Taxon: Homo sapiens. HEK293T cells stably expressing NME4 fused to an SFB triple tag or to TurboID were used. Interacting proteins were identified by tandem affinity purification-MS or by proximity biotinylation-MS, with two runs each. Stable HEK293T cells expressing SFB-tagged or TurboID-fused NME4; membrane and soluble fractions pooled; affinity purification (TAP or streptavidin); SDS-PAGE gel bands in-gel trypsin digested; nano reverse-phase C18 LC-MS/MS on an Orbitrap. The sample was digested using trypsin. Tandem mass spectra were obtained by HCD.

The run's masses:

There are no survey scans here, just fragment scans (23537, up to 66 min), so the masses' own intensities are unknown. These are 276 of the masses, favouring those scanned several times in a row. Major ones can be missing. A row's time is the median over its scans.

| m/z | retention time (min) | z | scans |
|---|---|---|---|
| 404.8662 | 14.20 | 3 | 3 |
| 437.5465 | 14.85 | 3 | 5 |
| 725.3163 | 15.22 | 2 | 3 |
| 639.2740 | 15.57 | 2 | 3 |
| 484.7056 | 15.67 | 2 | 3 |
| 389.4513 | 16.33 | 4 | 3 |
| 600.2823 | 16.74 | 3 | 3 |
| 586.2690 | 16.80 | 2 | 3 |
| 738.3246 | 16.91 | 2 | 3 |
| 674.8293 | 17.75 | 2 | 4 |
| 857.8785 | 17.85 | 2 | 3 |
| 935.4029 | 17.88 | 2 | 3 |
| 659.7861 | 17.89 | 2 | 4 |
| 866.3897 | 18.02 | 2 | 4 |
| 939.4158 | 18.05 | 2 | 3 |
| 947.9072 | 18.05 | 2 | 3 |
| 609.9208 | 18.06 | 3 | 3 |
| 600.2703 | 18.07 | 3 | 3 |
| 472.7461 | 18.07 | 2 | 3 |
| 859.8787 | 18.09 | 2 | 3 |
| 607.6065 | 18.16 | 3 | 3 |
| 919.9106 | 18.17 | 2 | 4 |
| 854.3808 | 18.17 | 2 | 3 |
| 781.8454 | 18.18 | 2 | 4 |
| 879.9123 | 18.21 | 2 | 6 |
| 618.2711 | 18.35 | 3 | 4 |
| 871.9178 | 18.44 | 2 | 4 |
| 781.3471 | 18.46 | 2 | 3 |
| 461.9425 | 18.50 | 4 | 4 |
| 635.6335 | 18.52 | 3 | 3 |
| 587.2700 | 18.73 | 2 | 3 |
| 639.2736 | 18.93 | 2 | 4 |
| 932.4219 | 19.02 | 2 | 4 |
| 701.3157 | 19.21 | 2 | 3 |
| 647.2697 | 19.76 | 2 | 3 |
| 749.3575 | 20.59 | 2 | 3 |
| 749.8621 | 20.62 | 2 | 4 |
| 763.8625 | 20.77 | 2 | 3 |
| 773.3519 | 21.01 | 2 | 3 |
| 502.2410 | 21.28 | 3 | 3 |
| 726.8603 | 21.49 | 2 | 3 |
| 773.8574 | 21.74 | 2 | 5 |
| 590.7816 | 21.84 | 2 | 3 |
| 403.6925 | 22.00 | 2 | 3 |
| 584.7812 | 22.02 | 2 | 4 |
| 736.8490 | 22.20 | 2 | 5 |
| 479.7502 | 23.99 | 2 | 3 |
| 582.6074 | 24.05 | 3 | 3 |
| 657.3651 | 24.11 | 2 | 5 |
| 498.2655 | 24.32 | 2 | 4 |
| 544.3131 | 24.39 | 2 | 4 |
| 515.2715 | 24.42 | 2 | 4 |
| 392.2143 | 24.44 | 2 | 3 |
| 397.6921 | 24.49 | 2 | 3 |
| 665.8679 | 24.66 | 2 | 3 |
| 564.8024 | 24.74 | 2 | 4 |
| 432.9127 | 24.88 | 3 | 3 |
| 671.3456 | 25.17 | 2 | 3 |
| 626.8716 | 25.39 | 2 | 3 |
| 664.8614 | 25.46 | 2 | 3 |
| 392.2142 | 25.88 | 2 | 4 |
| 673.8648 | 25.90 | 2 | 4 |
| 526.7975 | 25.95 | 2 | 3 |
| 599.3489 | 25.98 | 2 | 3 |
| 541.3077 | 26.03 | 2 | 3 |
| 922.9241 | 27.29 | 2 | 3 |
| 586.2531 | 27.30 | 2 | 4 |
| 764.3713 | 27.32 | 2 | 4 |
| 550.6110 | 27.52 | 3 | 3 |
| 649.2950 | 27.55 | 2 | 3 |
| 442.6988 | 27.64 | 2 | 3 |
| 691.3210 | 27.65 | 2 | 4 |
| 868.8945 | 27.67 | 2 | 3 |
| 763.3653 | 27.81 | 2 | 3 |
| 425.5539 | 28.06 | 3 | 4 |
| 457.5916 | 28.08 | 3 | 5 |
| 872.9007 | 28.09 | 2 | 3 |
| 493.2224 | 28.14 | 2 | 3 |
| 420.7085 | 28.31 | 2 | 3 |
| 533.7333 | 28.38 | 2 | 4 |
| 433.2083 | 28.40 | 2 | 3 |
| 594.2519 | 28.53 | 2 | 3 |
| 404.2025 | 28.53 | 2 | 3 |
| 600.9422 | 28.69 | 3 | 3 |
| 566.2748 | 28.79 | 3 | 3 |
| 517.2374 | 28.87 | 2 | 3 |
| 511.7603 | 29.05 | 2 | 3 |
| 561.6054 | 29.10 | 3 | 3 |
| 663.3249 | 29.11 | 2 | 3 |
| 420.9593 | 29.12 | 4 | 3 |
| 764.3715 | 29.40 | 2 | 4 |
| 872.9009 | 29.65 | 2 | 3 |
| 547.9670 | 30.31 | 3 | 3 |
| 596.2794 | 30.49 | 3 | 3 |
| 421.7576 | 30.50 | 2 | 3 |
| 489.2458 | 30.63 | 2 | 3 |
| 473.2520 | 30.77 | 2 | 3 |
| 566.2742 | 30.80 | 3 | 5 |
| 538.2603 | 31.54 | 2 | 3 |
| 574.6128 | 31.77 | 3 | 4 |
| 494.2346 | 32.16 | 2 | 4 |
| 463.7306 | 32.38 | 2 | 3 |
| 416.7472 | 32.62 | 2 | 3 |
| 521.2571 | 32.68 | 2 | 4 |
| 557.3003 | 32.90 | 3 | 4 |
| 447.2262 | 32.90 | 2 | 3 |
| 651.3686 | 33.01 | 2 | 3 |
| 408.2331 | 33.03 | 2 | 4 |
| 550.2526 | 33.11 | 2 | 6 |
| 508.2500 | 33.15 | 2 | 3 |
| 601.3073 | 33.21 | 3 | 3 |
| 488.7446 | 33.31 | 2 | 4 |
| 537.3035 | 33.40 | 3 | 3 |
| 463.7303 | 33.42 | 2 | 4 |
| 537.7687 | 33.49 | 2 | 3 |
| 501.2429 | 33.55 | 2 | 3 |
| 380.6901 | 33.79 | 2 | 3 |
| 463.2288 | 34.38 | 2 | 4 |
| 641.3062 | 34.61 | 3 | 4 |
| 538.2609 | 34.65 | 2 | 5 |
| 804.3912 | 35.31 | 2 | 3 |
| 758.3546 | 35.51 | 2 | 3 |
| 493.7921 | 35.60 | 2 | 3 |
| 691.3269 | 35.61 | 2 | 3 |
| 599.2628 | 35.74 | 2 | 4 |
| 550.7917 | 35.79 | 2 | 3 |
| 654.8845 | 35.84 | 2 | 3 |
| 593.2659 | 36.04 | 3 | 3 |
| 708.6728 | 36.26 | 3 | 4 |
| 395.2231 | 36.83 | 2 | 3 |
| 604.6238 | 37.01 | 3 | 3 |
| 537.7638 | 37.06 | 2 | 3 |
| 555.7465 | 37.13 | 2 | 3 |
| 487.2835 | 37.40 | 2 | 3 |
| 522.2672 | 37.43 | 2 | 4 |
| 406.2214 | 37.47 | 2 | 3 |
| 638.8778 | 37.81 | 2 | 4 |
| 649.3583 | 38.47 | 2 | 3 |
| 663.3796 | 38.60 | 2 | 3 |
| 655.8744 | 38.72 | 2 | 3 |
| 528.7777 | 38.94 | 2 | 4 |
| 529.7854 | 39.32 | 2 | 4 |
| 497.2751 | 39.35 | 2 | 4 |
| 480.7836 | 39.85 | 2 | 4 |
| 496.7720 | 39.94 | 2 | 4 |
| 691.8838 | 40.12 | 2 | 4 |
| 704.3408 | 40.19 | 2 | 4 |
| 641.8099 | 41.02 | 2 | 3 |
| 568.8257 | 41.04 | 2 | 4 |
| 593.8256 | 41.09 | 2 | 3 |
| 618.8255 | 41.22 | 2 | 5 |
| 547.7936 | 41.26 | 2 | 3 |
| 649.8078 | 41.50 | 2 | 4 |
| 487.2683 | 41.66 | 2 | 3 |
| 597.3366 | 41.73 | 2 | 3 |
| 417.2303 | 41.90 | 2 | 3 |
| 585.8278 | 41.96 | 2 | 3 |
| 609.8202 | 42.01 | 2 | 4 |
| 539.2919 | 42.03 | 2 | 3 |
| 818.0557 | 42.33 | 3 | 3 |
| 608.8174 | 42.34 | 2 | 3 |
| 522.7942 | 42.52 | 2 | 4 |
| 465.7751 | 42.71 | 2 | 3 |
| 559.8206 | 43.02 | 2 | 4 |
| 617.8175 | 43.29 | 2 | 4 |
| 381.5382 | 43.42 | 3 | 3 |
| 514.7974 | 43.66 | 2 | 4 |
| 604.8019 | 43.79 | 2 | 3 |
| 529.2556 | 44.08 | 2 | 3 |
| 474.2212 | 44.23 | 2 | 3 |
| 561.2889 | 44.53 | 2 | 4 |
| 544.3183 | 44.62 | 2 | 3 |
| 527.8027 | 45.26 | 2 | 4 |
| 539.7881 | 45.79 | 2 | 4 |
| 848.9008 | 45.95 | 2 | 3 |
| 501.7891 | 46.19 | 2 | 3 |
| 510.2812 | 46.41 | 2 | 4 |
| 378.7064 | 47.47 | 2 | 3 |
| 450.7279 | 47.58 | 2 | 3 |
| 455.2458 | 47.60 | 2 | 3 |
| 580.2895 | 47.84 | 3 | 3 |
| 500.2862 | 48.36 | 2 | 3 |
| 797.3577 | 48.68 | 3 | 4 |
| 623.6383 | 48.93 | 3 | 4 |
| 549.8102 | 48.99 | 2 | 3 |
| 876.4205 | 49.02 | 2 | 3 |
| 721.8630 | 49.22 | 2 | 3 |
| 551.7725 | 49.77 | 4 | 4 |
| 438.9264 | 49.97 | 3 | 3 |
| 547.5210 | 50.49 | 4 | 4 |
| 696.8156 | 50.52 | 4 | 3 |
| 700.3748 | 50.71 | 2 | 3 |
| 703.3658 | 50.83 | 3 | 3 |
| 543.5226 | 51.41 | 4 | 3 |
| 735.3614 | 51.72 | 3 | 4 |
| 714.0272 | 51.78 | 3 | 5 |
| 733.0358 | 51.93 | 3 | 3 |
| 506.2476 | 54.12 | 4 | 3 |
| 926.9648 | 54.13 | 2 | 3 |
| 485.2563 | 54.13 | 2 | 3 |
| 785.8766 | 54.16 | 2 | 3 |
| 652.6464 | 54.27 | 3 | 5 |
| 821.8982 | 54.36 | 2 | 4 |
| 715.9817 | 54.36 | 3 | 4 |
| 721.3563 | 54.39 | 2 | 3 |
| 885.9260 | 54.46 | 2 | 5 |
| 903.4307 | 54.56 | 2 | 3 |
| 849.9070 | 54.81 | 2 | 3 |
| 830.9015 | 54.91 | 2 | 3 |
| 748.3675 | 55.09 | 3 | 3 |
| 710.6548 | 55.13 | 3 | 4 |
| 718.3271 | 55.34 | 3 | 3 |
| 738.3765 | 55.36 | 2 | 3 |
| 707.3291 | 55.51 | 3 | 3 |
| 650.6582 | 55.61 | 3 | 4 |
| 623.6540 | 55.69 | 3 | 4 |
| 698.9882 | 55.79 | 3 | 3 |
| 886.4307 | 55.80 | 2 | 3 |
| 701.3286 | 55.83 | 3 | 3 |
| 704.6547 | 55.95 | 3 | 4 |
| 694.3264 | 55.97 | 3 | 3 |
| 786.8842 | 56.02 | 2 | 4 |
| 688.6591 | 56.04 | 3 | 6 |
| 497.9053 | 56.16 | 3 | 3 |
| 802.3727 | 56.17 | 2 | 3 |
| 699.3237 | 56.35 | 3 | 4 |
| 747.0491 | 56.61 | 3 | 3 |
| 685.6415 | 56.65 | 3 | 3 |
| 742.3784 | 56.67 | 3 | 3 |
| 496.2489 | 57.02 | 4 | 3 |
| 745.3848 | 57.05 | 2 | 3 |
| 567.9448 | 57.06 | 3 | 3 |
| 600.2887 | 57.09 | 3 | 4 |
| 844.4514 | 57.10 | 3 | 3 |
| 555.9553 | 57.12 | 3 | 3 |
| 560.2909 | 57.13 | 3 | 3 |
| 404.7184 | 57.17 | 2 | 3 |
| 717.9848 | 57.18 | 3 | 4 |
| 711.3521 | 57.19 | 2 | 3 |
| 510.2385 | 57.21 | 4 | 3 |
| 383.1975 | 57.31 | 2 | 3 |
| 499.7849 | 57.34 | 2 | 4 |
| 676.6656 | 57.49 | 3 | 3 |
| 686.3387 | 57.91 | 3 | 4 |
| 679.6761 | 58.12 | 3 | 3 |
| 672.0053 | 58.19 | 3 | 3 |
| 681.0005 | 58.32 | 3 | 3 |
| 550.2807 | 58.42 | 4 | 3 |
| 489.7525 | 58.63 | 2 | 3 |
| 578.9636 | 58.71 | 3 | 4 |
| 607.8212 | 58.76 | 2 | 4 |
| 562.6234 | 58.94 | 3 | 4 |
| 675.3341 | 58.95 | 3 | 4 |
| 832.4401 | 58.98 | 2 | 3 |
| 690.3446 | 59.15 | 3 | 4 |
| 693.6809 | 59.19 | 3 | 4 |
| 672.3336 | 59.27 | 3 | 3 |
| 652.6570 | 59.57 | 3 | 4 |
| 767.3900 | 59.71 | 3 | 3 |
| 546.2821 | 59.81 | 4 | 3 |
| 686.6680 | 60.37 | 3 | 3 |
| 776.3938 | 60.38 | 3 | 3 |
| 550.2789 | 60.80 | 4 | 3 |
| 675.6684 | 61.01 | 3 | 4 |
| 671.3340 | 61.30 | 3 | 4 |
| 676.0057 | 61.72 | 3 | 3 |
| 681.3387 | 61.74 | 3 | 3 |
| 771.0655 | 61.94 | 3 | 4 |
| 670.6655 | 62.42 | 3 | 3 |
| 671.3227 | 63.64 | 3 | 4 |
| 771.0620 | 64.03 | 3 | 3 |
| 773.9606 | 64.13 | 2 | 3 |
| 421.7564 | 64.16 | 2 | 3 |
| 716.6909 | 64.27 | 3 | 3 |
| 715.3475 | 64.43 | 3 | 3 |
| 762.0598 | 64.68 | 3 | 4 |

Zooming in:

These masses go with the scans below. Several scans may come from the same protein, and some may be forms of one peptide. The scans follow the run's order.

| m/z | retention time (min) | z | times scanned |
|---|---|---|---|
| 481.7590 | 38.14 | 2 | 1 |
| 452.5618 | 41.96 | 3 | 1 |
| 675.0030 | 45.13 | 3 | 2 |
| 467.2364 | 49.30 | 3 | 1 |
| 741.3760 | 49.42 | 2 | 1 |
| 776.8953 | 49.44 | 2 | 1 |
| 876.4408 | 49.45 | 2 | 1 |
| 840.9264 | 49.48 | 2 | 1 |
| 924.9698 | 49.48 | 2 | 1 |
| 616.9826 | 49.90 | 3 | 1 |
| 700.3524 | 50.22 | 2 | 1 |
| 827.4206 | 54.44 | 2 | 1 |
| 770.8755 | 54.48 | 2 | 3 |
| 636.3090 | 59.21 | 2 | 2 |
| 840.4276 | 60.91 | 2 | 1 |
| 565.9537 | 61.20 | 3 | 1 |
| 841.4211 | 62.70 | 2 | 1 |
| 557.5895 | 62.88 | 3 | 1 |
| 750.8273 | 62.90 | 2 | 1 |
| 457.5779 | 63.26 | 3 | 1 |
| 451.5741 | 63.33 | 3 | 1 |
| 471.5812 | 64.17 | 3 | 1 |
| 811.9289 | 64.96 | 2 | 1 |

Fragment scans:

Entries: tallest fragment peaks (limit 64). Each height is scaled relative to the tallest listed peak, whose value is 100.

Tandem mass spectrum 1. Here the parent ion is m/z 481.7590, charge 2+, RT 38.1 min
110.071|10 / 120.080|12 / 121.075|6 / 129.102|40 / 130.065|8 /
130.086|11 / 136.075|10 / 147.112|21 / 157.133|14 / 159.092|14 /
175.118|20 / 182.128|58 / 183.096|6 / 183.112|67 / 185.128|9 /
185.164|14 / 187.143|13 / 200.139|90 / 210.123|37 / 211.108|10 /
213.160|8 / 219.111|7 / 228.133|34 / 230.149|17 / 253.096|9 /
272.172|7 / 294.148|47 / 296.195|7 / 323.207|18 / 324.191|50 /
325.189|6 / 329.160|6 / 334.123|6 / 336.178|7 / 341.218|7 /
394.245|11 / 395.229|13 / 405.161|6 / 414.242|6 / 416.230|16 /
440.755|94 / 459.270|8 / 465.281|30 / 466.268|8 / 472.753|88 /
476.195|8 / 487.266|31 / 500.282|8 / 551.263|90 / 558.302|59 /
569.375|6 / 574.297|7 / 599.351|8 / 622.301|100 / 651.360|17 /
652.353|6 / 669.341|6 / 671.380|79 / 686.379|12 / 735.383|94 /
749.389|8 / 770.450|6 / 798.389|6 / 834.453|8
Leading candidate: QVLAAWM(+15.99)K, secure, 99%
Source protein: Isoform 2 of 5'-nucleotidase domain-containing protein 2 (NT5DC2, Q9H857-2) (or a close relative)
Peak identities: 129.102 is y1-H2O, 130.086 is y1-NH3, 147.112 is y1, 157.133 is internal-LA-CO, 159.092 is immonium W, 185.128 is internal-LA, 185.164 is internal-VL-CO, 200.139 is a2, 210.123 is b2-H2O, 211.108 is b2-NH3, 213.160 is internal-VL, 228.133 is b2, 230.149 is y2-CH4SO, 294.148 is y2, 323.207 is b3-H2O, 324.191 is b3-NH3, 329.160 is internal-AAW, 334.123 is internal-WM(+15.99), 341.218 is b3, 394.245 is b4-H2O, 395.229 is b4-NH3, 405.161 is internal-AWM(+15.99), 416.230 is y3-CH4SO, 465.281 is b5-H2O, 466.268 is b5-NH3, 472.753 is prec-H2O²⁺, 476.195 is internal-AAWM(+15.99), 487.266 is y4-CH4SO, 551.263 is y4, 558.302 is y5-CH4SO, 622.301 is y5, 651.360 is b6-H2O, 735.383 is y6, 770.450 is y7-CH4SO, 798.389 is b7-H2O, 834.453 is y7

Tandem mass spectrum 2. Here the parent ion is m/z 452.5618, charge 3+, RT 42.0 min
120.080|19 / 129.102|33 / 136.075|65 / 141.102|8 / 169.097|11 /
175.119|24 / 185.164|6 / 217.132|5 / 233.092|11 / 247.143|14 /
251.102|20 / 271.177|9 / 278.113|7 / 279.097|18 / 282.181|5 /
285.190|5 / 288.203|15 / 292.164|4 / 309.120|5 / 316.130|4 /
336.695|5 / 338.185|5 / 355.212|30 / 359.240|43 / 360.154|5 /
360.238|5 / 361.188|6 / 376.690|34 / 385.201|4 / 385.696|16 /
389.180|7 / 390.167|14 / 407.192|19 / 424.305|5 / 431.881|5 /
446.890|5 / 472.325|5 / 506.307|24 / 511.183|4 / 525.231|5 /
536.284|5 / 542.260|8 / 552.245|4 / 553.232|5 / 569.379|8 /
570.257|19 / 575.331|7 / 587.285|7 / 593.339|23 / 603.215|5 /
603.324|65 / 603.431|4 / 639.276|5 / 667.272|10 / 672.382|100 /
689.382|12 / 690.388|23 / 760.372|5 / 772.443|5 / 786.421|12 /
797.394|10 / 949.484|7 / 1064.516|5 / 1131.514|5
Leading candidate: no reliable match

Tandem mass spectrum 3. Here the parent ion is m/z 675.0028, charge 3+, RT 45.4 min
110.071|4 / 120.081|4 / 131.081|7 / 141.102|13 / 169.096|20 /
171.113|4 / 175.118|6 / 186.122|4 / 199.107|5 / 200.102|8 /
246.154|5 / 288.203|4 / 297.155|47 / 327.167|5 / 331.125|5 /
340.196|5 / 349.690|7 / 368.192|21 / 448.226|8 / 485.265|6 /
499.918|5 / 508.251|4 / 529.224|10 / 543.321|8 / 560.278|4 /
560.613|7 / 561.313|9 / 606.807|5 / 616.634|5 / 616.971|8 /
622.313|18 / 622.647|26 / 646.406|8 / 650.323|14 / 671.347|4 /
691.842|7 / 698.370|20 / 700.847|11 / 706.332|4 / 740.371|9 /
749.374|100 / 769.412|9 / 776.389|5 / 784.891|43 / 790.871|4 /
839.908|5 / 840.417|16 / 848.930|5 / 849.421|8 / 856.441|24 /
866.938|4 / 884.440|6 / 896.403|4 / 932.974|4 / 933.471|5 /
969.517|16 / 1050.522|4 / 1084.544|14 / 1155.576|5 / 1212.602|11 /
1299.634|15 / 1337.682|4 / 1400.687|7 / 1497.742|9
Leading candidate: SAPAQAPTSGADLSAHLW(+15.99)AR, probable, 90%
Source protein: Isoform 2 of 5'-nucleotidase domain-containing protein 2 (NT5DC2, Q9H857-2)
Peak identities: 110.071 is immonium H, 131.081 is a2, 141.102 is internal-AP-CO, 169.096 is internal-AP, 171.113 is internal-PT-CO, 175.118 is y1, 199.107 is internal-PT, 200.102 is internal-AQ, 246.154 is y2, 297.155 is internal-PAQ, 327.167 is b4, 331.125 is internal-SGAD, 349.690 is y5²⁺, 368.192 is internal-APAQ, 448.226 is y3, 485.265 is y8²⁺, 508.251 is b6-H2O, 529.224 is internal-PTSGAD, 561.313 is y4, 606.807 is y11²⁺, 622.313 is y18³⁺, 622.647 is y18³⁺ M+1, 650.323 is y12²⁺, 691.842 is y13-H2O²⁺, 698.370 is y5, 700.847 is y13²⁺, 740.371 is y14-H2O²⁺, 749.374 is y14²⁺, 769.412 is y6, 776.389 is y15-NH3²⁺, 784.891 is y15²⁺, 839.908 is y16-H2O²⁺, 840.417 is y16-NH3²⁺, 848.930 is y16²⁺, 856.441 is y7, 884.440 is y17²⁺, 932.974 is y18²⁺, 933.471 is y18²⁺ M+1, 969.517 is y8, 1084.544 is y9, 1155.576 is y10, 1212.602 is y11, 1299.634 is y12, 1400.687 is y13, 1497.742 is y14

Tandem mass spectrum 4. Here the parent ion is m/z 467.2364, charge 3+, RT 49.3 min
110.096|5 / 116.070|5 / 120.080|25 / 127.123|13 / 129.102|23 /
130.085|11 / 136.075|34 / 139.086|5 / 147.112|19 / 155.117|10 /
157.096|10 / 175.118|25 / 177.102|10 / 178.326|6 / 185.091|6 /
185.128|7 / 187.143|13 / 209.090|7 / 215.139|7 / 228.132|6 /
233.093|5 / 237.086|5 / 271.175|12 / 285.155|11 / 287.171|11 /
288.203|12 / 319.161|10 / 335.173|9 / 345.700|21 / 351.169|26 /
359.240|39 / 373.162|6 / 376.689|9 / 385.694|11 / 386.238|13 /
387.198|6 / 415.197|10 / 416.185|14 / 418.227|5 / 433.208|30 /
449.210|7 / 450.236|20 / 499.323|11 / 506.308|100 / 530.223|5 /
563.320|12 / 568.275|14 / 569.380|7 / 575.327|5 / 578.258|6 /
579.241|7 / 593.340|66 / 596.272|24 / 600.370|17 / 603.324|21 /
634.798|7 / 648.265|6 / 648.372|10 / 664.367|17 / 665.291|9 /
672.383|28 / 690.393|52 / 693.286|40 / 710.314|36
Leading candidate: (+26.02)-KYDYNPSFAIR, probable, 85%
Source protein: Isoform 2 of 5'-nucleotidase domain-containing protein 2 (NT5DC2, Q9H857-2) (or a close relative)
Peak identities: 120.080 is immonium F, 127.123 is a1, 136.075 is immonium Y, 155.117 is b1, 157.096 is internal-PS-CO, 175.118 is y1, 185.091 is internal-PS, 185.128 is internal-AI, 271.175 is y2-NH3, 288.203 is y2, 345.700 is y6²⁺, 359.240 is y3, 415.197 is b3-H2O, 416.185 is b3-NH3, 433.208 is b3, 506.308 is y4, 568.275 is a4, 575.327 is y5-H2O, 578.258 is b4-H2O, 579.241 is b4-NH3, 593.340 is y5, 596.272 is b4, 672.383 is y6-H2O, 690.393 is y6, 693.286 is b5-NH3, 710.314 is b5

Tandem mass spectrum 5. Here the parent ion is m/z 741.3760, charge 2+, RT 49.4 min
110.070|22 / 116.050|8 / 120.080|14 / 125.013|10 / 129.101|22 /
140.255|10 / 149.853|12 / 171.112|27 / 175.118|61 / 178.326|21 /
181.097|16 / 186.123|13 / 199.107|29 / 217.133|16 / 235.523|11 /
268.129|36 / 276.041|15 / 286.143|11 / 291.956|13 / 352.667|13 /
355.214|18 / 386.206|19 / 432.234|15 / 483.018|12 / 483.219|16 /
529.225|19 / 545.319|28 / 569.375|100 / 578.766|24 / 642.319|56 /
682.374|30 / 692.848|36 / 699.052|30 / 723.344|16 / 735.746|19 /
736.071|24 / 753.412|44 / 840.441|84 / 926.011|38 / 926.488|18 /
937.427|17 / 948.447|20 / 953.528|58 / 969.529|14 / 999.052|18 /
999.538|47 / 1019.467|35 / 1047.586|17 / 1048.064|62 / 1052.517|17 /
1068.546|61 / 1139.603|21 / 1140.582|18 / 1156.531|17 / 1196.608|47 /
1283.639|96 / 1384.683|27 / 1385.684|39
Leading candidate: PTSGADLSAHLWAR, secure, 99%
Source protein: Isoform 2 of 5'-nucleotidase domain-containing protein 2 (NT5DC2, Q9H857-2)
Peak identities: 110.070 is immonium H, 171.112 is a2, 175.118 is y1, 181.097 is b2-H2O, 199.107 is b2, 268.129 is b3-H2O, 286.143 is b3, 432.234 is y3, 529.225 is b6, 545.319 is y4, 682.374 is y5, 692.848 is y13²⁺, 753.412 is y6, 840.441 is y7, 937.427 is b10, 953.528 is y8, 1068.546 is y9, 1139.603 is y10, 1196.608 is y11, 1283.639 is y12, 1384.683 is y13, 1385.684 is y13 M+1

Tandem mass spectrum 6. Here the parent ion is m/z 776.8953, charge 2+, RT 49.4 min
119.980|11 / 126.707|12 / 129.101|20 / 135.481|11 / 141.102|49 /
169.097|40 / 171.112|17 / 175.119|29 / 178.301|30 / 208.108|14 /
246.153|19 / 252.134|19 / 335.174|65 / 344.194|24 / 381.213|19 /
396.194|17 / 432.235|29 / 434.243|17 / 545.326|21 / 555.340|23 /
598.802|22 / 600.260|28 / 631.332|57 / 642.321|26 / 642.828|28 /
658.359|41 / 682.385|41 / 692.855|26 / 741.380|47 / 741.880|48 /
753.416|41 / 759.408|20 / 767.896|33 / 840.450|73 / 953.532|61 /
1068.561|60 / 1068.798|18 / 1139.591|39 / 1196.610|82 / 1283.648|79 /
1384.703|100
Against scan 5, the neutral mass is about 71.04 Da heavier. Shared peaks include scan 5's y7, y8, y9, y10, y11, y12, y13 and y13²⁺. Moved by the same mass: scan 5's b6 to 600.260 (b7 here).
Leading candidate: APTSGADLSAHLWAR, secure, 99%
Source protein: Isoform 2 of 5'-nucleotidase domain-containing protein 2 (NT5DC2, Q9H857-2)
Peak identities: 141.102 is a2, 169.097 is b2, 175.119 is y1, 246.153 is y2, 252.134 is b3-H2O, 396.194 is b5-H2O, 432.235 is y3, 545.326 is y4, 598.802 is y11²⁺, 600.260 is b7, 642.321 is y12²⁺, 642.828 is y12²⁺ M+1, 682.385 is y5, 692.855 is y13²⁺, 741.380 is y14²⁺, 741.880 is y14²⁺ M+1, 753.416 is y6, 767.896 is prec-H2O²⁺, 840.450 is y7, 953.532 is y8, 1068.561 is y9, 1139.591 is y10, 1196.610 is y11, 1283.648 is y12, 1384.703 is y13

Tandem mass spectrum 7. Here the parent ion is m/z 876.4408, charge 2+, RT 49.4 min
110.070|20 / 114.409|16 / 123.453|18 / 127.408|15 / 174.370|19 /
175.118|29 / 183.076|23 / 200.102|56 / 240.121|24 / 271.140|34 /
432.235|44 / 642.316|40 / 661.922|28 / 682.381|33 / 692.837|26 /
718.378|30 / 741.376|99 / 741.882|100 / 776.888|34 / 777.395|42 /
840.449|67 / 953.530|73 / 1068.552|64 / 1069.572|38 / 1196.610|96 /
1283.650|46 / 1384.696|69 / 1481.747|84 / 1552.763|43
Compared with scan 6, this peptide measures about 199.09 Da heavier. Shared peaks include that scan's y7, y8, y9, y11, y12, y12²⁺, y13 and y14²⁺.
Leading candidate: AQAPTSGADLSAHLWAR, secure, 99%
Source protein: Isoform 2 of 5'-nucleotidase domain-containing protein 2 (NT5DC2, Q9H857-2)
Peak identities: 110.070 is immonium H, 175.118 is y1, 183.076 is b2-NH3, 200.102 is b2, 271.140 is b3, 432.235 is y3, 642.316 is y12²⁺, 682.381 is y5, 741.376 is y14²⁺, 741.882 is y14²⁺ M+1, 776.888 is y15²⁺, 777.395 is y15²⁺ M+1, 840.449 is y7, 953.530 is y8, 1068.552 is y9, 1196.610 is y11, 1283.650 is y12, 1384.696 is y13, 1481.747 is y14, 1552.763 is y15

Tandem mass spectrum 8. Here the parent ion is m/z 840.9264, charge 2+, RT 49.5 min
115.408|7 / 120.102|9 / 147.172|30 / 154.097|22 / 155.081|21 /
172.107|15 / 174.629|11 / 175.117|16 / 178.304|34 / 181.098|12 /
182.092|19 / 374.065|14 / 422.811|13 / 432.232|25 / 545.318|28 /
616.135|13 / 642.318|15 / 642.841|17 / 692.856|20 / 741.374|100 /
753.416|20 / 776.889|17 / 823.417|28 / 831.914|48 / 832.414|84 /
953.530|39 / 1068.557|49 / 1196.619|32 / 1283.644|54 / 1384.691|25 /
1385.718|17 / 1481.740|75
Against scan 7, the neutral mass is about 71.03 Da lighter. The peaks in common include that scan's y9, y11, y12, y12²⁺, y13, y14, y14²⁺ and y15²⁺.
Leading candidate: QAPTSGADLSAHLWAR, secure, 99%
Source protein: Isoform 2 of 5'-nucleotidase domain-containing protein 2 (NT5DC2, Q9H857-2)
Peak identities: 172.107 is a2, 175.117 is y1, 182.092 is b2-H2O, 432.232 is y3, 545.318 is y4, 642.318 is y12²⁺, 692.856 is y13²⁺, 741.374 is y14²⁺, 753.416 is y6, 776.889 is y15²⁺, 823.417 is y7-NH3, 831.914 is prec-H2O²⁺, 832.414 is prec-NH3²⁺, 953.530 is y8, 1068.557 is y9, 1196.619 is y11, 1283.644 is y12, 1384.691 is y13, 1481.740 is y14

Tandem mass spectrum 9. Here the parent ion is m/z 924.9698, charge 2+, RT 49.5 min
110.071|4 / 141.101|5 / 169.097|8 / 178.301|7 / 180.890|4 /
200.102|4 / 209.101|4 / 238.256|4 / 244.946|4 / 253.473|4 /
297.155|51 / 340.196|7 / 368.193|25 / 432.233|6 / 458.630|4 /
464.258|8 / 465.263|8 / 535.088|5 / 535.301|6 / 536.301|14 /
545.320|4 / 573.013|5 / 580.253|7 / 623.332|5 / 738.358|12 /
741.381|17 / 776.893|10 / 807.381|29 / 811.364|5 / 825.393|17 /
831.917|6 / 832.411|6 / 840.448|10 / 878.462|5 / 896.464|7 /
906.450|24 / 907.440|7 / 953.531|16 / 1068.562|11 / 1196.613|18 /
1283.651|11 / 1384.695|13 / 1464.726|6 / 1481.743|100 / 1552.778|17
Compared with scan 7, this peptide measures about 97.06 Da heavier. Shared peaks include that scan's y9, y11, y12, y13, y14, y14²⁺, y15 and y15²⁺. Moved by the same mass: that scan's b2 to 297.155 (b3 here), b3 to 368.193 (b4 here).
Leading candidate: PAQAPTSGADLSAHLWAR, secure, 99%
Source protein: Isoform 2 of 5'-nucleotidase domain-containing protein 2 (NT5DC2, Q9H857-2)
Peak identities: 110.071 is immonium H, 141.101 is a2, 169.097 is b2, 200.102 is internal-AQ, 209.101 is internal-AH, 297.155 is b3, 340.196 is a4, 368.193 is b4, 432.233 is y3, 545.320 is y4, 741.381 is y14²⁺, 776.893 is y15²⁺, 831.917 is y16-H2O²⁺, 832.411 is y16-NH3²⁺, 840.448 is y7, 953.531 is y8, 1068.562 is y9, 1196.613 is y11, 1283.651 is y12, 1384.695 is y13, 1464.726 is y14-NH3, 1481.743 is y14, 1552.778 is y15

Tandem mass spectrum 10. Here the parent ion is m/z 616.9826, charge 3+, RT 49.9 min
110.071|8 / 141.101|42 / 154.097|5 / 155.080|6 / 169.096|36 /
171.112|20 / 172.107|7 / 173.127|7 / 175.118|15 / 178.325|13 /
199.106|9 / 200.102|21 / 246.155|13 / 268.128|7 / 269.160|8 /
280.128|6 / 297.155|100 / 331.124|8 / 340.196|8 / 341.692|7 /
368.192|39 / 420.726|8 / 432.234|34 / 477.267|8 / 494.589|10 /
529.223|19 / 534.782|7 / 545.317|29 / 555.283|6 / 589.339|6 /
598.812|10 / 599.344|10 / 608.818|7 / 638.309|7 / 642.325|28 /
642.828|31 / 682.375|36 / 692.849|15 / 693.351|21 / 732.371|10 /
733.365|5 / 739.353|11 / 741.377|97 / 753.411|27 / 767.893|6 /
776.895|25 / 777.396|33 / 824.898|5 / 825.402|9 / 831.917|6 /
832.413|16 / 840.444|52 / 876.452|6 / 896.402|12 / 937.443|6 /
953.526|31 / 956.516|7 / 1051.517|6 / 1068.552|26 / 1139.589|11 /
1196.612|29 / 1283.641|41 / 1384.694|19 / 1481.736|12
Same neutral mass as scan 9, at another charge and at about the same time. The peaks in common include scan 9's y8, y9, y11, y12, y13, y14, y14²⁺ and y15²⁺.
Leading candidate: PAQAPTSGADLSAHLWAR, secure, 99%
Source protein: Isoform 2 of 5'-nucleotidase domain-containing protein 2 (NT5DC2, Q9H857-2)
Peak identities: 110.071 is immonium H, 141.101 is a2, 169.096 is b2, 171.112 is internal-PT-CO, 172.107 is internal-AQ-CO, 175.118 is y1, 199.106 is internal-PT, 200.102 is internal-AQ, 246.155 is y2, 269.160 is a3, 280.128 is b3-NH3, 297.155 is b3, 331.124 is internal-SGAD, 340.196 is a4, 341.692 is y5²⁺, 368.192 is b4, 420.726 is y7²⁺, 432.234 is y3, 477.267 is y8²⁺, 529.223 is internal-PTSGAD, 534.782 is y9²⁺, 545.317 is y4, 598.812 is y11²⁺, 642.325 is y12²⁺, 642.828 is y12²⁺ M+1, 682.375 is y5, 692.849 is y13²⁺, 693.351 is y13²⁺ M+1, 732.371 is y14-H2O²⁺, 741.377 is y14²⁺, 753.411 is y6, 767.893 is y15-H2O²⁺, 776.895 is y15²⁺, 777.396 is y15²⁺ M+1, 831.917 is y16-H2O²⁺, 832.413 is y16-NH3²⁺, 840.444 is y7, 896.402 is b10, 953.526 is y8, 1051.517 is y9-NH3, 1068.552 is y9, 1139.589 is y10, 1196.612 is y11, 1283.641 is y12, 1384.694 is y13, 1481.736 is y14

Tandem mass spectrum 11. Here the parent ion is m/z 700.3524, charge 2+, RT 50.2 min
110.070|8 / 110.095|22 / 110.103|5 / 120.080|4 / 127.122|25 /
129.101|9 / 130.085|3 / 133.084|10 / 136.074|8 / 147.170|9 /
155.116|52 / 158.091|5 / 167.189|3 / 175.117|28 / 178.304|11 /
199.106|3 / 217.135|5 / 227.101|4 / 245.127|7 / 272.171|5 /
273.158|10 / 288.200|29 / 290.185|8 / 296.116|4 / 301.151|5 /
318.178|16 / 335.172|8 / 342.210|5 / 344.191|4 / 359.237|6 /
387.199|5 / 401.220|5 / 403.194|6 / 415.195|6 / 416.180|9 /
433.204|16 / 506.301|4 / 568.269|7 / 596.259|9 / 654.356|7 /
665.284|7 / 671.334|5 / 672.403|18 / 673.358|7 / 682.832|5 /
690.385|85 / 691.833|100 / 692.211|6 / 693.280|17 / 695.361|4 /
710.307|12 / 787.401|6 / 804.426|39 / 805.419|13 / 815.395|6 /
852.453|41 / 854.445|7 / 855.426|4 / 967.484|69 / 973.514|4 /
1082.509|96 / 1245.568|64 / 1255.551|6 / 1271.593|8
Same neutral mass as scan 4, in a different charge state. Recurring here: that scan's b3, b4, b5, y1, y2, y3, y4 and y6.
Leading candidate: (+26.02)-KYDYNPSFAIR, probable, 90%
Source protein: Isoform 2 of 5'-nucleotidase domain-containing protein 2 (NT5DC2, Q9H857-2) (or a close relative)
Peak identities: 120.080 is immonium F, 127.122 is a1, 136.074 is immonium Y, 155.116 is b1, 158.091 is y1-NH3, 175.117 is y1, 288.200 is y2, 290.185 is a2, 301.151 is b2-NH3, 318.178 is b2, 342.210 is y3-NH3, 359.237 is y3, 403.194 is internal-PSFA, 415.195 is b3-H2O, 416.180 is b3-NH3, 433.204 is b3, 506.301 is y4, 568.269 is a4, 596.259 is b4, 673.358 is y6-NH3, 690.385 is y6, 691.833 is prec-NH3²⁺, 693.280 is b5-NH3, 710.307 is b5, 787.401 is y7-NH3, 804.426 is y7, 967.484 is y8, 1082.509 is y9, 1245.568 is y10

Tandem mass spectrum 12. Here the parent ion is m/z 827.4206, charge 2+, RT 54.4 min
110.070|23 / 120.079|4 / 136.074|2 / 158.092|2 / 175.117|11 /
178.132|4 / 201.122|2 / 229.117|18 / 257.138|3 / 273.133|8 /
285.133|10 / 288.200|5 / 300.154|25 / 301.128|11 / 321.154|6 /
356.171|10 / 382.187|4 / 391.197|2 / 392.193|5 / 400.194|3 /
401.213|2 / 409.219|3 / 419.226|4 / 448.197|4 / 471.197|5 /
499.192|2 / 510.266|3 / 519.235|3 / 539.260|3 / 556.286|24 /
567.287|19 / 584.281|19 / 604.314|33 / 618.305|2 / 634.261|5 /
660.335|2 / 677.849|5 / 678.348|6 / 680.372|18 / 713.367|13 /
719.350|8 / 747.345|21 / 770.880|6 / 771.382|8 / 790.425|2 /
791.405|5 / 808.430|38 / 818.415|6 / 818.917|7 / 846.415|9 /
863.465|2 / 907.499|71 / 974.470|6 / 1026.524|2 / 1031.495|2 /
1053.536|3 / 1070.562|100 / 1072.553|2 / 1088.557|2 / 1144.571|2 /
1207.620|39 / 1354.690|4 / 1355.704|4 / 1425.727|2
Leading candidate: IDAFHYVQLGTAYR, secure, 99%
Source protein: Isoform 2 of 5'-nucleotidase domain-containing protein 2 (NT5DC2, Q9H857-2) (or a close relative)
Peak identities: 110.070 is immonium H, 120.079 is immonium F, 136.074 is immonium Y, 158.092 is y1-NH3, 175.117 is y1, 201.122 is a2, 229.117 is b2, 257.138 is internal-FH-CO, 273.133 is internal-HY-CO, 285.133 is internal-FH, 300.154 is b3, 301.128 is internal-HY, 321.154 is y2-NH3, 356.171 is internal-AFH, 391.197 is internal-YVQ, 392.193 is y3-NH3, 400.194 is internal-HYV, 409.219 is y3, 448.197 is internal-FHY, 471.197 is internal-DAFH, 510.266 is y4, 519.235 is internal-AFHY, 556.286 is a5, 567.287 is y5, 584.281 is b5, 604.314 is y10²⁺, 677.849 is y11²⁺, 678.348 is y11²⁺ M+1, 680.372 is y6, 713.367 is y12²⁺, 719.350 is a6, 747.345 is b6, 770.880 is y13²⁺, 771.382 is y13²⁺ M+1, 790.425 is y7-H2O, 791.405 is y7-NH3, 808.430 is y7, 818.415 is prec-H2O²⁺, 818.917 is prec-H2O²⁺ M+1, 846.415 is b7, 907.499 is y8, 974.470 is b8, 1053.536 is y9-NH3, 1070.562 is y9, 1144.571 is b10, 1207.620 is y10, 1354.690 is y11, 1355.704 is y11 M+1, 1425.727 is y12

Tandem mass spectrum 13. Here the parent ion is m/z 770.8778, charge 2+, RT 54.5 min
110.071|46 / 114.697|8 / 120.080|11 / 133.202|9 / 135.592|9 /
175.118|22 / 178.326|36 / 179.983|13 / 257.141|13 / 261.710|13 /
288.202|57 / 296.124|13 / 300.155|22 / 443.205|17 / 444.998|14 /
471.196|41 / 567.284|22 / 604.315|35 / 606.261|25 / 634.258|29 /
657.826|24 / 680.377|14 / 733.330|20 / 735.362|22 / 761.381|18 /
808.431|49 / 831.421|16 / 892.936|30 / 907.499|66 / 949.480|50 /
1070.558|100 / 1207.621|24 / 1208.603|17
Compared with scan 12, this peptide measures about 113.09 Da lighter. Shared peaks include scan 12's y1, y5, y6, y7, y8, y9, y10 and y10²⁺. Moved by the same mass: scan 12's b5 to 471.196 (b4 here), b6 to 634.258 (b5 here), b7 to 733.330 (b6 here).
Leading candidate: DAFHYVQLGTAYR, secure, 99%
Source protein: Isoform 2 of 5'-nucleotidase domain-containing protein 2 (NT5DC2, Q9H857-2) (or a close relative)
Peak identities: 110.071 is immonium H, 120.080 is immonium F, 175.118 is y1, 443.205 is a4, 471.196 is b4, 567.284 is y5, 604.315 is y10²⁺, 634.258 is b5, 680.377 is y6, 733.330 is b6, 808.431 is y7, 907.499 is y8, 1070.558 is y9, 1207.621 is y10

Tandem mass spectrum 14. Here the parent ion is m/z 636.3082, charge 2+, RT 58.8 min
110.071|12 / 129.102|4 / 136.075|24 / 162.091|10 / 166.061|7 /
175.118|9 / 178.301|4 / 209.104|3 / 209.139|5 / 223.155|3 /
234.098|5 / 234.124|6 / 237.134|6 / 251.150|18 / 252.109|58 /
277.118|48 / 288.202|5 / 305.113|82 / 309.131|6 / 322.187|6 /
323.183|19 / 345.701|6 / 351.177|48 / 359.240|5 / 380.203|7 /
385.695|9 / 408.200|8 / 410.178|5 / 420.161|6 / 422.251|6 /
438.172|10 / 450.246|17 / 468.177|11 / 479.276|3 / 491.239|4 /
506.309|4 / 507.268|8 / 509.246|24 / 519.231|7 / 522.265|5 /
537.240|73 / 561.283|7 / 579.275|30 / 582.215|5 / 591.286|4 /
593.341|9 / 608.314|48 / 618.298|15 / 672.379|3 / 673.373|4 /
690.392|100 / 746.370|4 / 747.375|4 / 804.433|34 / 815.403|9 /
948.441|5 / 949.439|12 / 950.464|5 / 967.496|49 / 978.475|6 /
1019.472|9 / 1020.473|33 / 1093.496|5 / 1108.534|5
Compared with scan 4, the neutral mass is about 128.09 Da lighter. Recurring here: scan 4's y1, y2, y3, y4, y5, y6 and y6²⁺. Moved by the same mass: that scan's b4 to 468.177 (b3 here), b5 to 582.215 (b4 here).
Leading candidate: (+26.02)-YDYNPSFAIR, favoured, 75%
Source protein: Isoform 2 of 5'-nucleotidase domain-containing protein 2 (NT5DC2, Q9H857-2) (or a close relative), if the peptide is right
Peak identities: 136.075 is immonium Y, 162.091 is a1, 175.118 is y1, 277.118 is a2, 288.202 is y2, 305.113 is b2, 345.701 is y6²⁺, 359.240 is y3, 468.177 is b3, 506.309 is y4, 582.215 is b4, 593.341 is y5, 672.379 is y6-H2O, 673.373 is y6-NH3, 690.392 is y6, 804.433 is y7, 950.464 is y8-NH3, 967.496 is y8

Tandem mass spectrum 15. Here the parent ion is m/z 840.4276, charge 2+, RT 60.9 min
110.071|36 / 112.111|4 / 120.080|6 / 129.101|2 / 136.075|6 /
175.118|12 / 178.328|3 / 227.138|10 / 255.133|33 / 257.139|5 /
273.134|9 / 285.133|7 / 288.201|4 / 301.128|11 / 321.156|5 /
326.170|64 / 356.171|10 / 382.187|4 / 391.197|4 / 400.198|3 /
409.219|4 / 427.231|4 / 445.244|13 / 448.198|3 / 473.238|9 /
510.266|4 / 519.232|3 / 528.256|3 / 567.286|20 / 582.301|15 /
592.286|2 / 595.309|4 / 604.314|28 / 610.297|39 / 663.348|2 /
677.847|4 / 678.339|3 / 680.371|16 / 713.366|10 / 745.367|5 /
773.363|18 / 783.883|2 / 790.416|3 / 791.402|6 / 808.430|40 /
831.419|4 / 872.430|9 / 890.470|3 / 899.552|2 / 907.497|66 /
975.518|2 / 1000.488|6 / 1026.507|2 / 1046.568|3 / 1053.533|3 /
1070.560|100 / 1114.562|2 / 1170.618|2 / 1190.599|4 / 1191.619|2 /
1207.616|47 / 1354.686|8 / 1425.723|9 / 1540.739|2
Against scan 12, the neutral mass is about 26.01 Da heavier. Shared peaks include that scan's y8, y9, y10, y10²⁺, y11, y11²⁺, y12 and y12²⁺. Shifted by that mass: scan 12's b2 to 255.133, b3 to 326.170, b5 to 610.297, b6 to 773.363, b7 to 872.430.
Leading candidate: (+26.02)-IDAFHYVQLGTAYR, probable, 90%
Source protein: Isoform 2 of 5'-nucleotidase domain-containing protein 2 (NT5DC2, Q9H857-2) (or a close relative)
Peak identities: 110.071 is immonium H, 112.111 is a1, 120.080 is immonium F, 136.075 is immonium Y, 175.118 is y1, 227.138 is a2, 255.133 is b2, 257.139 is internal-FH-CO, 273.134 is internal-HY-CO, 285.133 is internal-FH, 301.128 is internal-HY, 321.156 is y2-NH3, 326.170 is b3, 356.171 is internal-AFH, 391.197 is internal-YVQ, 400.198 is internal-HYV, 409.219 is y3, 445.244 is y8-H2O²⁺, 448.198 is internal-FHY, 473.238 is b4, 510.266 is y4, 519.232 is internal-AFHY, 528.256 is internal-HYVQ, 567.286 is y5, 582.301 is a5, 592.286 is b5-H2O, 595.309 is y10-H2O²⁺, 604.314 is y10²⁺, 610.297 is b5, 663.348 is y6-NH3, 677.847 is y11²⁺, 680.371 is y6, 713.366 is y12²⁺, 745.367 is a6, 773.363 is b6, 790.416 is y7-H2O, 791.402 is y7-NH3, 808.430 is y7, 831.419 is prec-H2O²⁺, 872.430 is b7, 890.470 is y8-NH3, 907.497 is y8, 1000.488 is b8, 1053.533 is y9-NH3, 1070.560 is y9, 1190.599 is y10-NH3, 1207.616 is y10, 1354.686 is y11, 1425.723 is y12, 1540.739 is y13

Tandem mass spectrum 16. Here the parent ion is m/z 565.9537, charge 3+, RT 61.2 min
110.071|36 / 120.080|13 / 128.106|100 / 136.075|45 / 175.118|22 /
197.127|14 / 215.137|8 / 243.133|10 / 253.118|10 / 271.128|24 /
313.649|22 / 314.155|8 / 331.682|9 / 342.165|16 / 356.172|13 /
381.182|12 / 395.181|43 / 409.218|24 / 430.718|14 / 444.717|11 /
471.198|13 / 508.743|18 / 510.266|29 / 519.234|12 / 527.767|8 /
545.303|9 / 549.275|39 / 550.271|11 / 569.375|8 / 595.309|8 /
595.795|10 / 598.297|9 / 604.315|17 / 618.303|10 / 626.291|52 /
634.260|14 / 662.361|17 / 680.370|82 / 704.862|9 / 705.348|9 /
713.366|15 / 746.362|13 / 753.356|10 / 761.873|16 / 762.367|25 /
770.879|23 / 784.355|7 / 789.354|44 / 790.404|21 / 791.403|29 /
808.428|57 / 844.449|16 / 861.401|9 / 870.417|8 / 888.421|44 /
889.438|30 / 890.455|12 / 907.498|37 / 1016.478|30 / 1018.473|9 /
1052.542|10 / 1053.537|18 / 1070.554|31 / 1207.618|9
Relative to scan 12, the neutral mass is about 42.01 Da heavier. Recurring here: scan 12's y6, y7, y8, y9, y10, y10²⁺, y12²⁺ and y13²⁺. Shifted by that mass: that scan's b2 to 271.128, b3 to 342.165, b5 to 626.291, b6 to 789.354, b7 to 888.421.
Leading candidate: (+42.01)-IDAFHYVQLGTAYR, probable, 85%
Source protein: Isoform 2 of 5'-nucleotidase domain-containing protein 2 (NT5DC2, Q9H857-2) (or a close relative)
Peak identities: 110.071 is immonium H, 120.080 is immonium F, 128.106 is a1, 136.075 is immonium Y, 175.118 is y1, 243.133 is a2, 253.118 is b2-H2O, 271.128 is b2, 313.649 is b5²⁺, 331.682 is y6-H2O²⁺, 342.165 is b3, 356.172 is internal-AFH, 395.181 is b6²⁺, 409.218 is y3, 444.717 is b7²⁺, 471.198 is internal-DAFH, 508.743 is b8²⁺, 510.266 is y4, 519.234 is internal-AFHY, 549.275 is y5-H2O, 595.309 is y10-H2O²⁺, 595.795 is y10-NH3²⁺, 598.297 is a5, 604.315 is y10²⁺, 626.291 is b5, 662.361 is y6-H2O, 680.370 is y6, 713.366 is y12²⁺, 761.873 is y13-H2O²⁺, 762.367 is y13-NH3²⁺, 770.879 is y13²⁺, 789.354 is b6, 791.403 is y7-NH3, 808.428 is y7, 870.417 is b7-H2O, 888.421 is b7, 907.498 is y8, 1016.478 is b8, 1052.542 is y9-H2O, 1053.537 is y9-NH3, 1070.554 is y9, 1207.618 is y10

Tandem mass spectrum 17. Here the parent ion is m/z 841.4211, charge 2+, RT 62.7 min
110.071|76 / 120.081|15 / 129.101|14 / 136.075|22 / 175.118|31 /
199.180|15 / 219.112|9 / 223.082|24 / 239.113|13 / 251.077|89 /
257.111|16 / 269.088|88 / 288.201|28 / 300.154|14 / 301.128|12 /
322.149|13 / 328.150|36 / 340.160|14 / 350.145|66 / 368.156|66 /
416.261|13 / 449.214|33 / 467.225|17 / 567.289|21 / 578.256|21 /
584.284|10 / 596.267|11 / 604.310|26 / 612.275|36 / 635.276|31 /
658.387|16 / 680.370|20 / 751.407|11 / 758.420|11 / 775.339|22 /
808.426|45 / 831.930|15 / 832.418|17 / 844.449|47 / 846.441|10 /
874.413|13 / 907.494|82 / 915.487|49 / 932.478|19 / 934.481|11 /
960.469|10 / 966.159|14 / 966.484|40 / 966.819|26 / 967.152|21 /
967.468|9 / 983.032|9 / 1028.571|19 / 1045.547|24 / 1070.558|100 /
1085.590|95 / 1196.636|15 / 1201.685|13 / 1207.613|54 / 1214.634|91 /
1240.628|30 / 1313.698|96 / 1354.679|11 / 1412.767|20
Against scan 12, the neutral mass is about 28.00 Da heavier. Recurring here: that scan's y5, y6, y7, y8, y9, y10, y10²⁺ and y11. Shifted by that mass: scan 12's b2 to 257.111, b3 to 328.150, b5 to 612.275, b6 to 775.339, b7 to 874.413.
Leading candidate: (+27.99)-IDAFHYVQLGTAYR, probable, 85%
Source protein: Isoform 2 of 5'-nucleotidase domain-containing protein 2 (NT5DC2, Q9H857-2) (or a close relative)
Peak identities: 110.071 is immonium H, 120.081 is immonium F, 136.075 is immonium Y, 175.118 is y1, 257.111 is b2, 300.154 is a3, 328.150 is b3, 567.289 is y5, 584.284 is a5, 604.310 is y10²⁺, 612.275 is b5, 680.370 is y6, 775.339 is b6, 808.426 is y7, 832.418 is prec-H2O²⁺, 874.413 is b7, 907.494 is y8, 1070.558 is y9, 1207.613 is y10, 1354.679 is y11

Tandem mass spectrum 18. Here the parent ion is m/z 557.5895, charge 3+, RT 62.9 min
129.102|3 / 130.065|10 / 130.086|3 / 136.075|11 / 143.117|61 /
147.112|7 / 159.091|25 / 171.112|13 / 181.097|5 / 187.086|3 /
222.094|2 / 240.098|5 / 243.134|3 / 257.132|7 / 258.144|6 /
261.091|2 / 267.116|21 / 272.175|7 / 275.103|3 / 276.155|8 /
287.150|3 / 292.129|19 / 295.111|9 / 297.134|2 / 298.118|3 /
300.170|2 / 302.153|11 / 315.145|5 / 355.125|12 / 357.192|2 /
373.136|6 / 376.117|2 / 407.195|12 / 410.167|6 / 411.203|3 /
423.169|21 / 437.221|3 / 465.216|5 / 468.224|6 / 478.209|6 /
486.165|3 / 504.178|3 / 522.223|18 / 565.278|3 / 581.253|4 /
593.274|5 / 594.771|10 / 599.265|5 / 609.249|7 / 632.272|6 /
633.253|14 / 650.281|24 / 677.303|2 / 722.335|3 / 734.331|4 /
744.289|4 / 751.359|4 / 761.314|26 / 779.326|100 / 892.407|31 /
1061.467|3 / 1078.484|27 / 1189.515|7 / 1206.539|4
Leading candidate: GLMYQWIEQDMEK, secure, 99%
Source protein: Isoform 2 of 5'-nucleotidase domain-containing protein 2 (NT5DC2, Q9H857-2) (or a close relative)
Peak identities: 129.102 is y1-H2O, 130.086 is y1-NH3, 136.075 is immonium Y, 143.117 is a2, 147.112 is y1, 159.091 is immonium W, 171.112 is b2, 243.134 is internal-IE, 258.144 is y2-H2O, 261.091 is internal-ME, 267.116 is internal-MY-CO, 272.175 is internal-WI-CO, 276.155 is y2, 287.150 is internal-QW-CO, 292.129 is internal-YQ, 295.111 is internal-MY, 300.170 is internal-WI, 302.153 is b3, 315.145 is internal-QW, 355.125 is internal-EQD-H2O, 373.136 is internal-EQD, 376.117 is internal-DME, 407.195 is y3, 423.169 is internal-MYQ, 437.221 is a4, 465.216 is b4, 478.209 is internal-YQW, 504.178 is internal-EQDM, 522.223 is y4, 565.278 is a5, 593.274 is b5, 594.771 is y9-H2O²⁺, 609.249 is internal-MYQW, 632.272 is y5-H2O, 633.253 is y5-NH3, 650.281 is y5, 761.314 is y6-H2O, 779.326 is y6, 892.407 is y7, 1061.467 is y8-NH3, 1078.484 is y8, 1189.515 is y9-NH3, 1206.539 is y9

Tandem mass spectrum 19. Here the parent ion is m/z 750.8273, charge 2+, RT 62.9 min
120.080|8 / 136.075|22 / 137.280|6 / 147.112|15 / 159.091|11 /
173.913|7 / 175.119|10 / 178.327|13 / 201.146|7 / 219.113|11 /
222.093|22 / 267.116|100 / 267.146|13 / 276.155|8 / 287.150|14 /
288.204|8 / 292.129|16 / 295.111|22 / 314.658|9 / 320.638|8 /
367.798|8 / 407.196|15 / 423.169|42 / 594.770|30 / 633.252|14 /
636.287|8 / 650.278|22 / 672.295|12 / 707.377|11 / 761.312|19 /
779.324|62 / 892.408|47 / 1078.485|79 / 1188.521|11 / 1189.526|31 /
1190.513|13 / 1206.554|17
Relative to scan 18, the neutral mass is about 170.11 Da lighter. Recurring here: scan 18's y1, y2, y3, y5, y6, y7, y8 and y9. Shifted by that mass: that scan's b4 to 295.111 (b2 here), b5 to 423.169 (b3 here).
Leading candidate: MYQWIEQDMEK, secure, 99%
Source protein: Isoform 2 of 5'-nucleotidase domain-containing protein 2 (NT5DC2, Q9H857-2) (or a close relative)
Peak identities: 136.075 is immonium Y, 147.112 is y1, 159.091 is immonium W, 267.116 is a2, 276.155 is y2, 292.129 is internal-YQ, 295.111 is b2, 407.196 is y3, 423.169 is b3, 594.770 is y9-H2O²⁺, 633.252 is y5-NH3, 650.278 is y5, 761.312 is y6-H2O, 779.324 is y6, 892.408 is y7, 1078.485 is y8, 1189.526 is y9-NH3, 1206.554 is y9

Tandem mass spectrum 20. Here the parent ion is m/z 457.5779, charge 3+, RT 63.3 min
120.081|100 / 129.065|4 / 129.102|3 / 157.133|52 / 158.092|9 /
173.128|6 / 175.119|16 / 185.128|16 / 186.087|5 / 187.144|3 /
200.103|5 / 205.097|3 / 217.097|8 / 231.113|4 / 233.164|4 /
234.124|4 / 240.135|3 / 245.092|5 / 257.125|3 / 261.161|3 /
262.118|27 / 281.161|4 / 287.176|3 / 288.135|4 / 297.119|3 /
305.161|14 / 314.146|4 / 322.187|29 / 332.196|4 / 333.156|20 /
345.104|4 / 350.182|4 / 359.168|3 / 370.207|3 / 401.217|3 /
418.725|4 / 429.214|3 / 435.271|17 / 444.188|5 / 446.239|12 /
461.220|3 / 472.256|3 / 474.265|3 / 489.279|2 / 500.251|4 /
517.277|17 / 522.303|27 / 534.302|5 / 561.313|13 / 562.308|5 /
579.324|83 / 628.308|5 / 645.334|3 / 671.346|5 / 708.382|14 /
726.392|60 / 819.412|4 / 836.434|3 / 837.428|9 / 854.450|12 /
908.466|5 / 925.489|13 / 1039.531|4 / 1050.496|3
Leading candidate: ALFNAQFGSIFR, secure, 99%
Source protein: Isoform 2 of 5'-nucleotidase domain-containing protein 2 (NT5DC2, Q9H857-2) (or a close relative)
Peak identities: 120.081 is immonium F, 157.133 is a2, 158.092 is y1-NH3, 175.119 is y1, 185.128 is b2, 186.087 is internal-NA, 200.103 is internal-AQ, 205.097 is internal-FG, 233.164 is internal-LF-CO, 234.124 is internal-FN-CO, 261.161 is internal-LF, 262.118 is internal-FN, 281.161 is y5-H2O²⁺, 305.161 is y2-NH3, 314.146 is internal-NAQ, 322.187 is y2, 332.196 is b3, 333.156 is internal-FNA, 418.725 is y7-H2O²⁺, 429.214 is b4-NH3, 435.271 is y3, 446.239 is b4, 489.279 is a5, 500.251 is b5-NH3, 517.277 is b5, 522.303 is y4, 561.313 is y5-H2O, 579.324 is y5, 628.308 is b6-NH3, 645.334 is b6, 708.382 is y6-H2O, 726.392 is y6, 836.434 is y7-H2O, 837.428 is y7-NH3, 854.450 is y7, 908.466 is y8-NH3, 925.489 is y8, 1039.531 is y9

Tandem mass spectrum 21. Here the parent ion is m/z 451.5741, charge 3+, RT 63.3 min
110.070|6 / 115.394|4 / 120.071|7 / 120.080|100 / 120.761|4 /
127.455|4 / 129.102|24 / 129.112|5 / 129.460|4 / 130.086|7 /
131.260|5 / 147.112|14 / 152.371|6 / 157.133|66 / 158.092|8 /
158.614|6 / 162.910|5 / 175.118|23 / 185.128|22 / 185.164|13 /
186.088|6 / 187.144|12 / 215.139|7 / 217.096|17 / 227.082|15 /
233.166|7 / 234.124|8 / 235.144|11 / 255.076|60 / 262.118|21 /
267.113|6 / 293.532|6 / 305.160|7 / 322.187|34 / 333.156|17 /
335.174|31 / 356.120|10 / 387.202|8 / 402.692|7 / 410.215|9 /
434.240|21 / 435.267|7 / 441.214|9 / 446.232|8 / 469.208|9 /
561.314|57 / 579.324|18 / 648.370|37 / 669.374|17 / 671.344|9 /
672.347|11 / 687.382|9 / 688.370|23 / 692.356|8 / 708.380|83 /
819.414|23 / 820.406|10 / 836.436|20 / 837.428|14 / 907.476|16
Compared with scan 20, this peptide measures about 18.01 Da lighter. The peaks in common include scan 20's b2, b4, y1, y2 and y3. Shifted by that mass: that scan's y5 to 561.314, y6 to 708.380, y7 to 836.436, y8 to 907.476.
Leading candidate: ALFNAQFGS(-18.01)IFR, probable, 85%
Source protein: Isoform 2 of 5'-nucleotidase domain-containing protein 2 (NT5DC2, Q9H857-2) (or a close relative)
Peak identities: 120.080 is immonium F, 129.112 is immonium R, 157.133 is a2, 158.092 is y1-NH3, 175.118 is y1, 185.128 is b2, 186.088 is internal-NA, 234.124 is internal-FN-CO, 262.118 is internal-FN, 305.160 is y2-NH3, 322.187 is y2, 333.156 is internal-FNA, 387.202 is internal-FGS(-18.01)I, 410.215 is y7-NH3²⁺, 435.267 is y3, 446.232 is b4, 561.314 is y5, 708.380 is y6, 819.414 is y7-NH3, 836.436 is y7, 907.476 is y8

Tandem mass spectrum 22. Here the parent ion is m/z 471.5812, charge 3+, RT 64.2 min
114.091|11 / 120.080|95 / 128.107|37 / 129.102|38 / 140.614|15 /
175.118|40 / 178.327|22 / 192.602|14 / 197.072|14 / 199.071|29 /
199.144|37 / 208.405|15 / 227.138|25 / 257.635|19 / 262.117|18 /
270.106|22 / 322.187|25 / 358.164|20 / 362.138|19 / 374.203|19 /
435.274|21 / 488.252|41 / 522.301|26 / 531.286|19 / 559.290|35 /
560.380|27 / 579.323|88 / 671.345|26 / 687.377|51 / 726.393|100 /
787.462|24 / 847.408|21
Compared with scan 20, this peptide measures about 42.01 Da heavier. The peaks in common include that scan's y1, y2, y3, y4, y5 and y6. Shifted by that mass: that scan's b2 to 227.138, b3 to 374.203, b4 to 488.252, b5 to 559.290.
Leading candidate: (+42.01)-ALFNAQFGSIFR, probable, 90%
Source protein: Isoform 2 of 5'-nucleotidase domain-containing protein 2 (NT5DC2, Q9H857-2) (or a close relative)
Peak identities: 120.080 is immonium F, 175.118 is y1, 199.144 is a2, 227.138 is b2, 262.117 is internal-FN, 322.187 is y2, 374.203 is b3, 435.274 is y3, 488.252 is b4, 522.301 is y4, 559.290 is b5, 579.323 is y5, 726.393 is y6

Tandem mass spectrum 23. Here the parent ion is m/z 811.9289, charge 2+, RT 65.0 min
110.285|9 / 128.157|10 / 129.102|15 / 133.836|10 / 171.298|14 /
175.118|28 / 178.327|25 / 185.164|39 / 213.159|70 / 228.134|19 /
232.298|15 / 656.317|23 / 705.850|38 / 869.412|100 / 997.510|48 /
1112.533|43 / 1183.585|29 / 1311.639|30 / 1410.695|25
Leading candidate: VIVQADKPSFFTDR, secure, 99%
Source protein: Isoform 2 of 5'-nucleotidase domain-containing protein 2 (NT5DC2, Q9H857-2) (or a close relative)
Peak identities: 175.118 is y1, 185.164 is a2, 213.159 is b2, 228.134 is internal-VQ, 656.317 is y11²⁺, 705.850 is y12²⁺, 869.412 is y7, 997.510 is y8, 1112.533 is y9, 1311.639 is y11, 1410.695 is y12

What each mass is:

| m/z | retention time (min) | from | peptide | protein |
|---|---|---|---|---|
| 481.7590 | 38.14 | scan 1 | QVLAAWM(+15.99)K | NT5DC2 (or a close relative) |
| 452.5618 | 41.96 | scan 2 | unlabelled | - |
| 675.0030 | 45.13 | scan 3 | SAPAQAPTSGADLSAHLW(+15.99)AR | NT5DC2 |
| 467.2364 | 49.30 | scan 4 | (+26.02)-KYDYNPSFAIR | NT5DC2 (or a close relative) |
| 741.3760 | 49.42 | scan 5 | PTSGADLSAHLWAR | NT5DC2 |
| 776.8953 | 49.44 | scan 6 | APTSGADLSAHLWAR | NT5DC2 |
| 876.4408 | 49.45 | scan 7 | AQAPTSGADLSAHLWAR | NT5DC2 |
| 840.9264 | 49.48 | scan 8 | QAPTSGADLSAHLWAR | NT5DC2 |
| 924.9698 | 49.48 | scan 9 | PAQAPTSGADLSAHLWAR | NT5DC2 |
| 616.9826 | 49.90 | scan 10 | PAQAPTSGADLSAHLWAR | NT5DC2 |
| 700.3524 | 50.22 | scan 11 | (+26.02)-KYDYNPSFAIR | NT5DC2 (or a close relative) |
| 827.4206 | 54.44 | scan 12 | IDAFHYVQLGTAYR | NT5DC2 (or a close relative) |
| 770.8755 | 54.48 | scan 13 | DAFHYVQLGTAYR | NT5DC2 (or a close relative) |
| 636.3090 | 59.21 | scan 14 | (+26.02)-YDYNPSFAIR (uncertain) | NT5DC2 (or a close relative), if the peptide is right |
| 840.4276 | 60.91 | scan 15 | (+26.02)-IDAFHYVQLGTAYR | NT5DC2 (or a close relative) |
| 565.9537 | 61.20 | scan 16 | (+42.01)-IDAFHYVQLGTAYR | NT5DC2 (or a close relative) |
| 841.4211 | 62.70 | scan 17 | (+27.99)-IDAFHYVQLGTAYR | NT5DC2 (or a close relative) |
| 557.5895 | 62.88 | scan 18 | GLMYQWIEQDMEK | NT5DC2 (or a close relative) |
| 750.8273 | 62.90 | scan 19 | MYQWIEQDMEK | NT5DC2 (or a close relative) |
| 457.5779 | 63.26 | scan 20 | ALFNAQFGSIFR | NT5DC2 (or a close relative) |
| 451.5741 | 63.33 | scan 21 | ALFNAQFGS(-18.01)IFR | NT5DC2 (or a close relative) |
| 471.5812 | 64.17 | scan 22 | (+42.01)-ALFNAQFGSIFR | NT5DC2 (or a close relative) |
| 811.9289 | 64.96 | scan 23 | VIVQADKPSFFTDR | NT5DC2 (or a close relative) |

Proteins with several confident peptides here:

- Scans 1, 3, 4, 5, 6, 7, 8, 9, 10, 11, 12, 13, 15, 16, 17, 18, 19, 20, 21, 22 and 23: 14 peptides of Isoform 2 of 5'-nucleotidase domain-containing protein 2 (NT5DC2, Q9H857-2). These scans cover residues 49-68, 146-156, 170-183, 267-279, 331-344, 458-465 and 476-487 of its 557 residues. 8 of the peptides could also come from a close relative. Scan 14 may belong here too.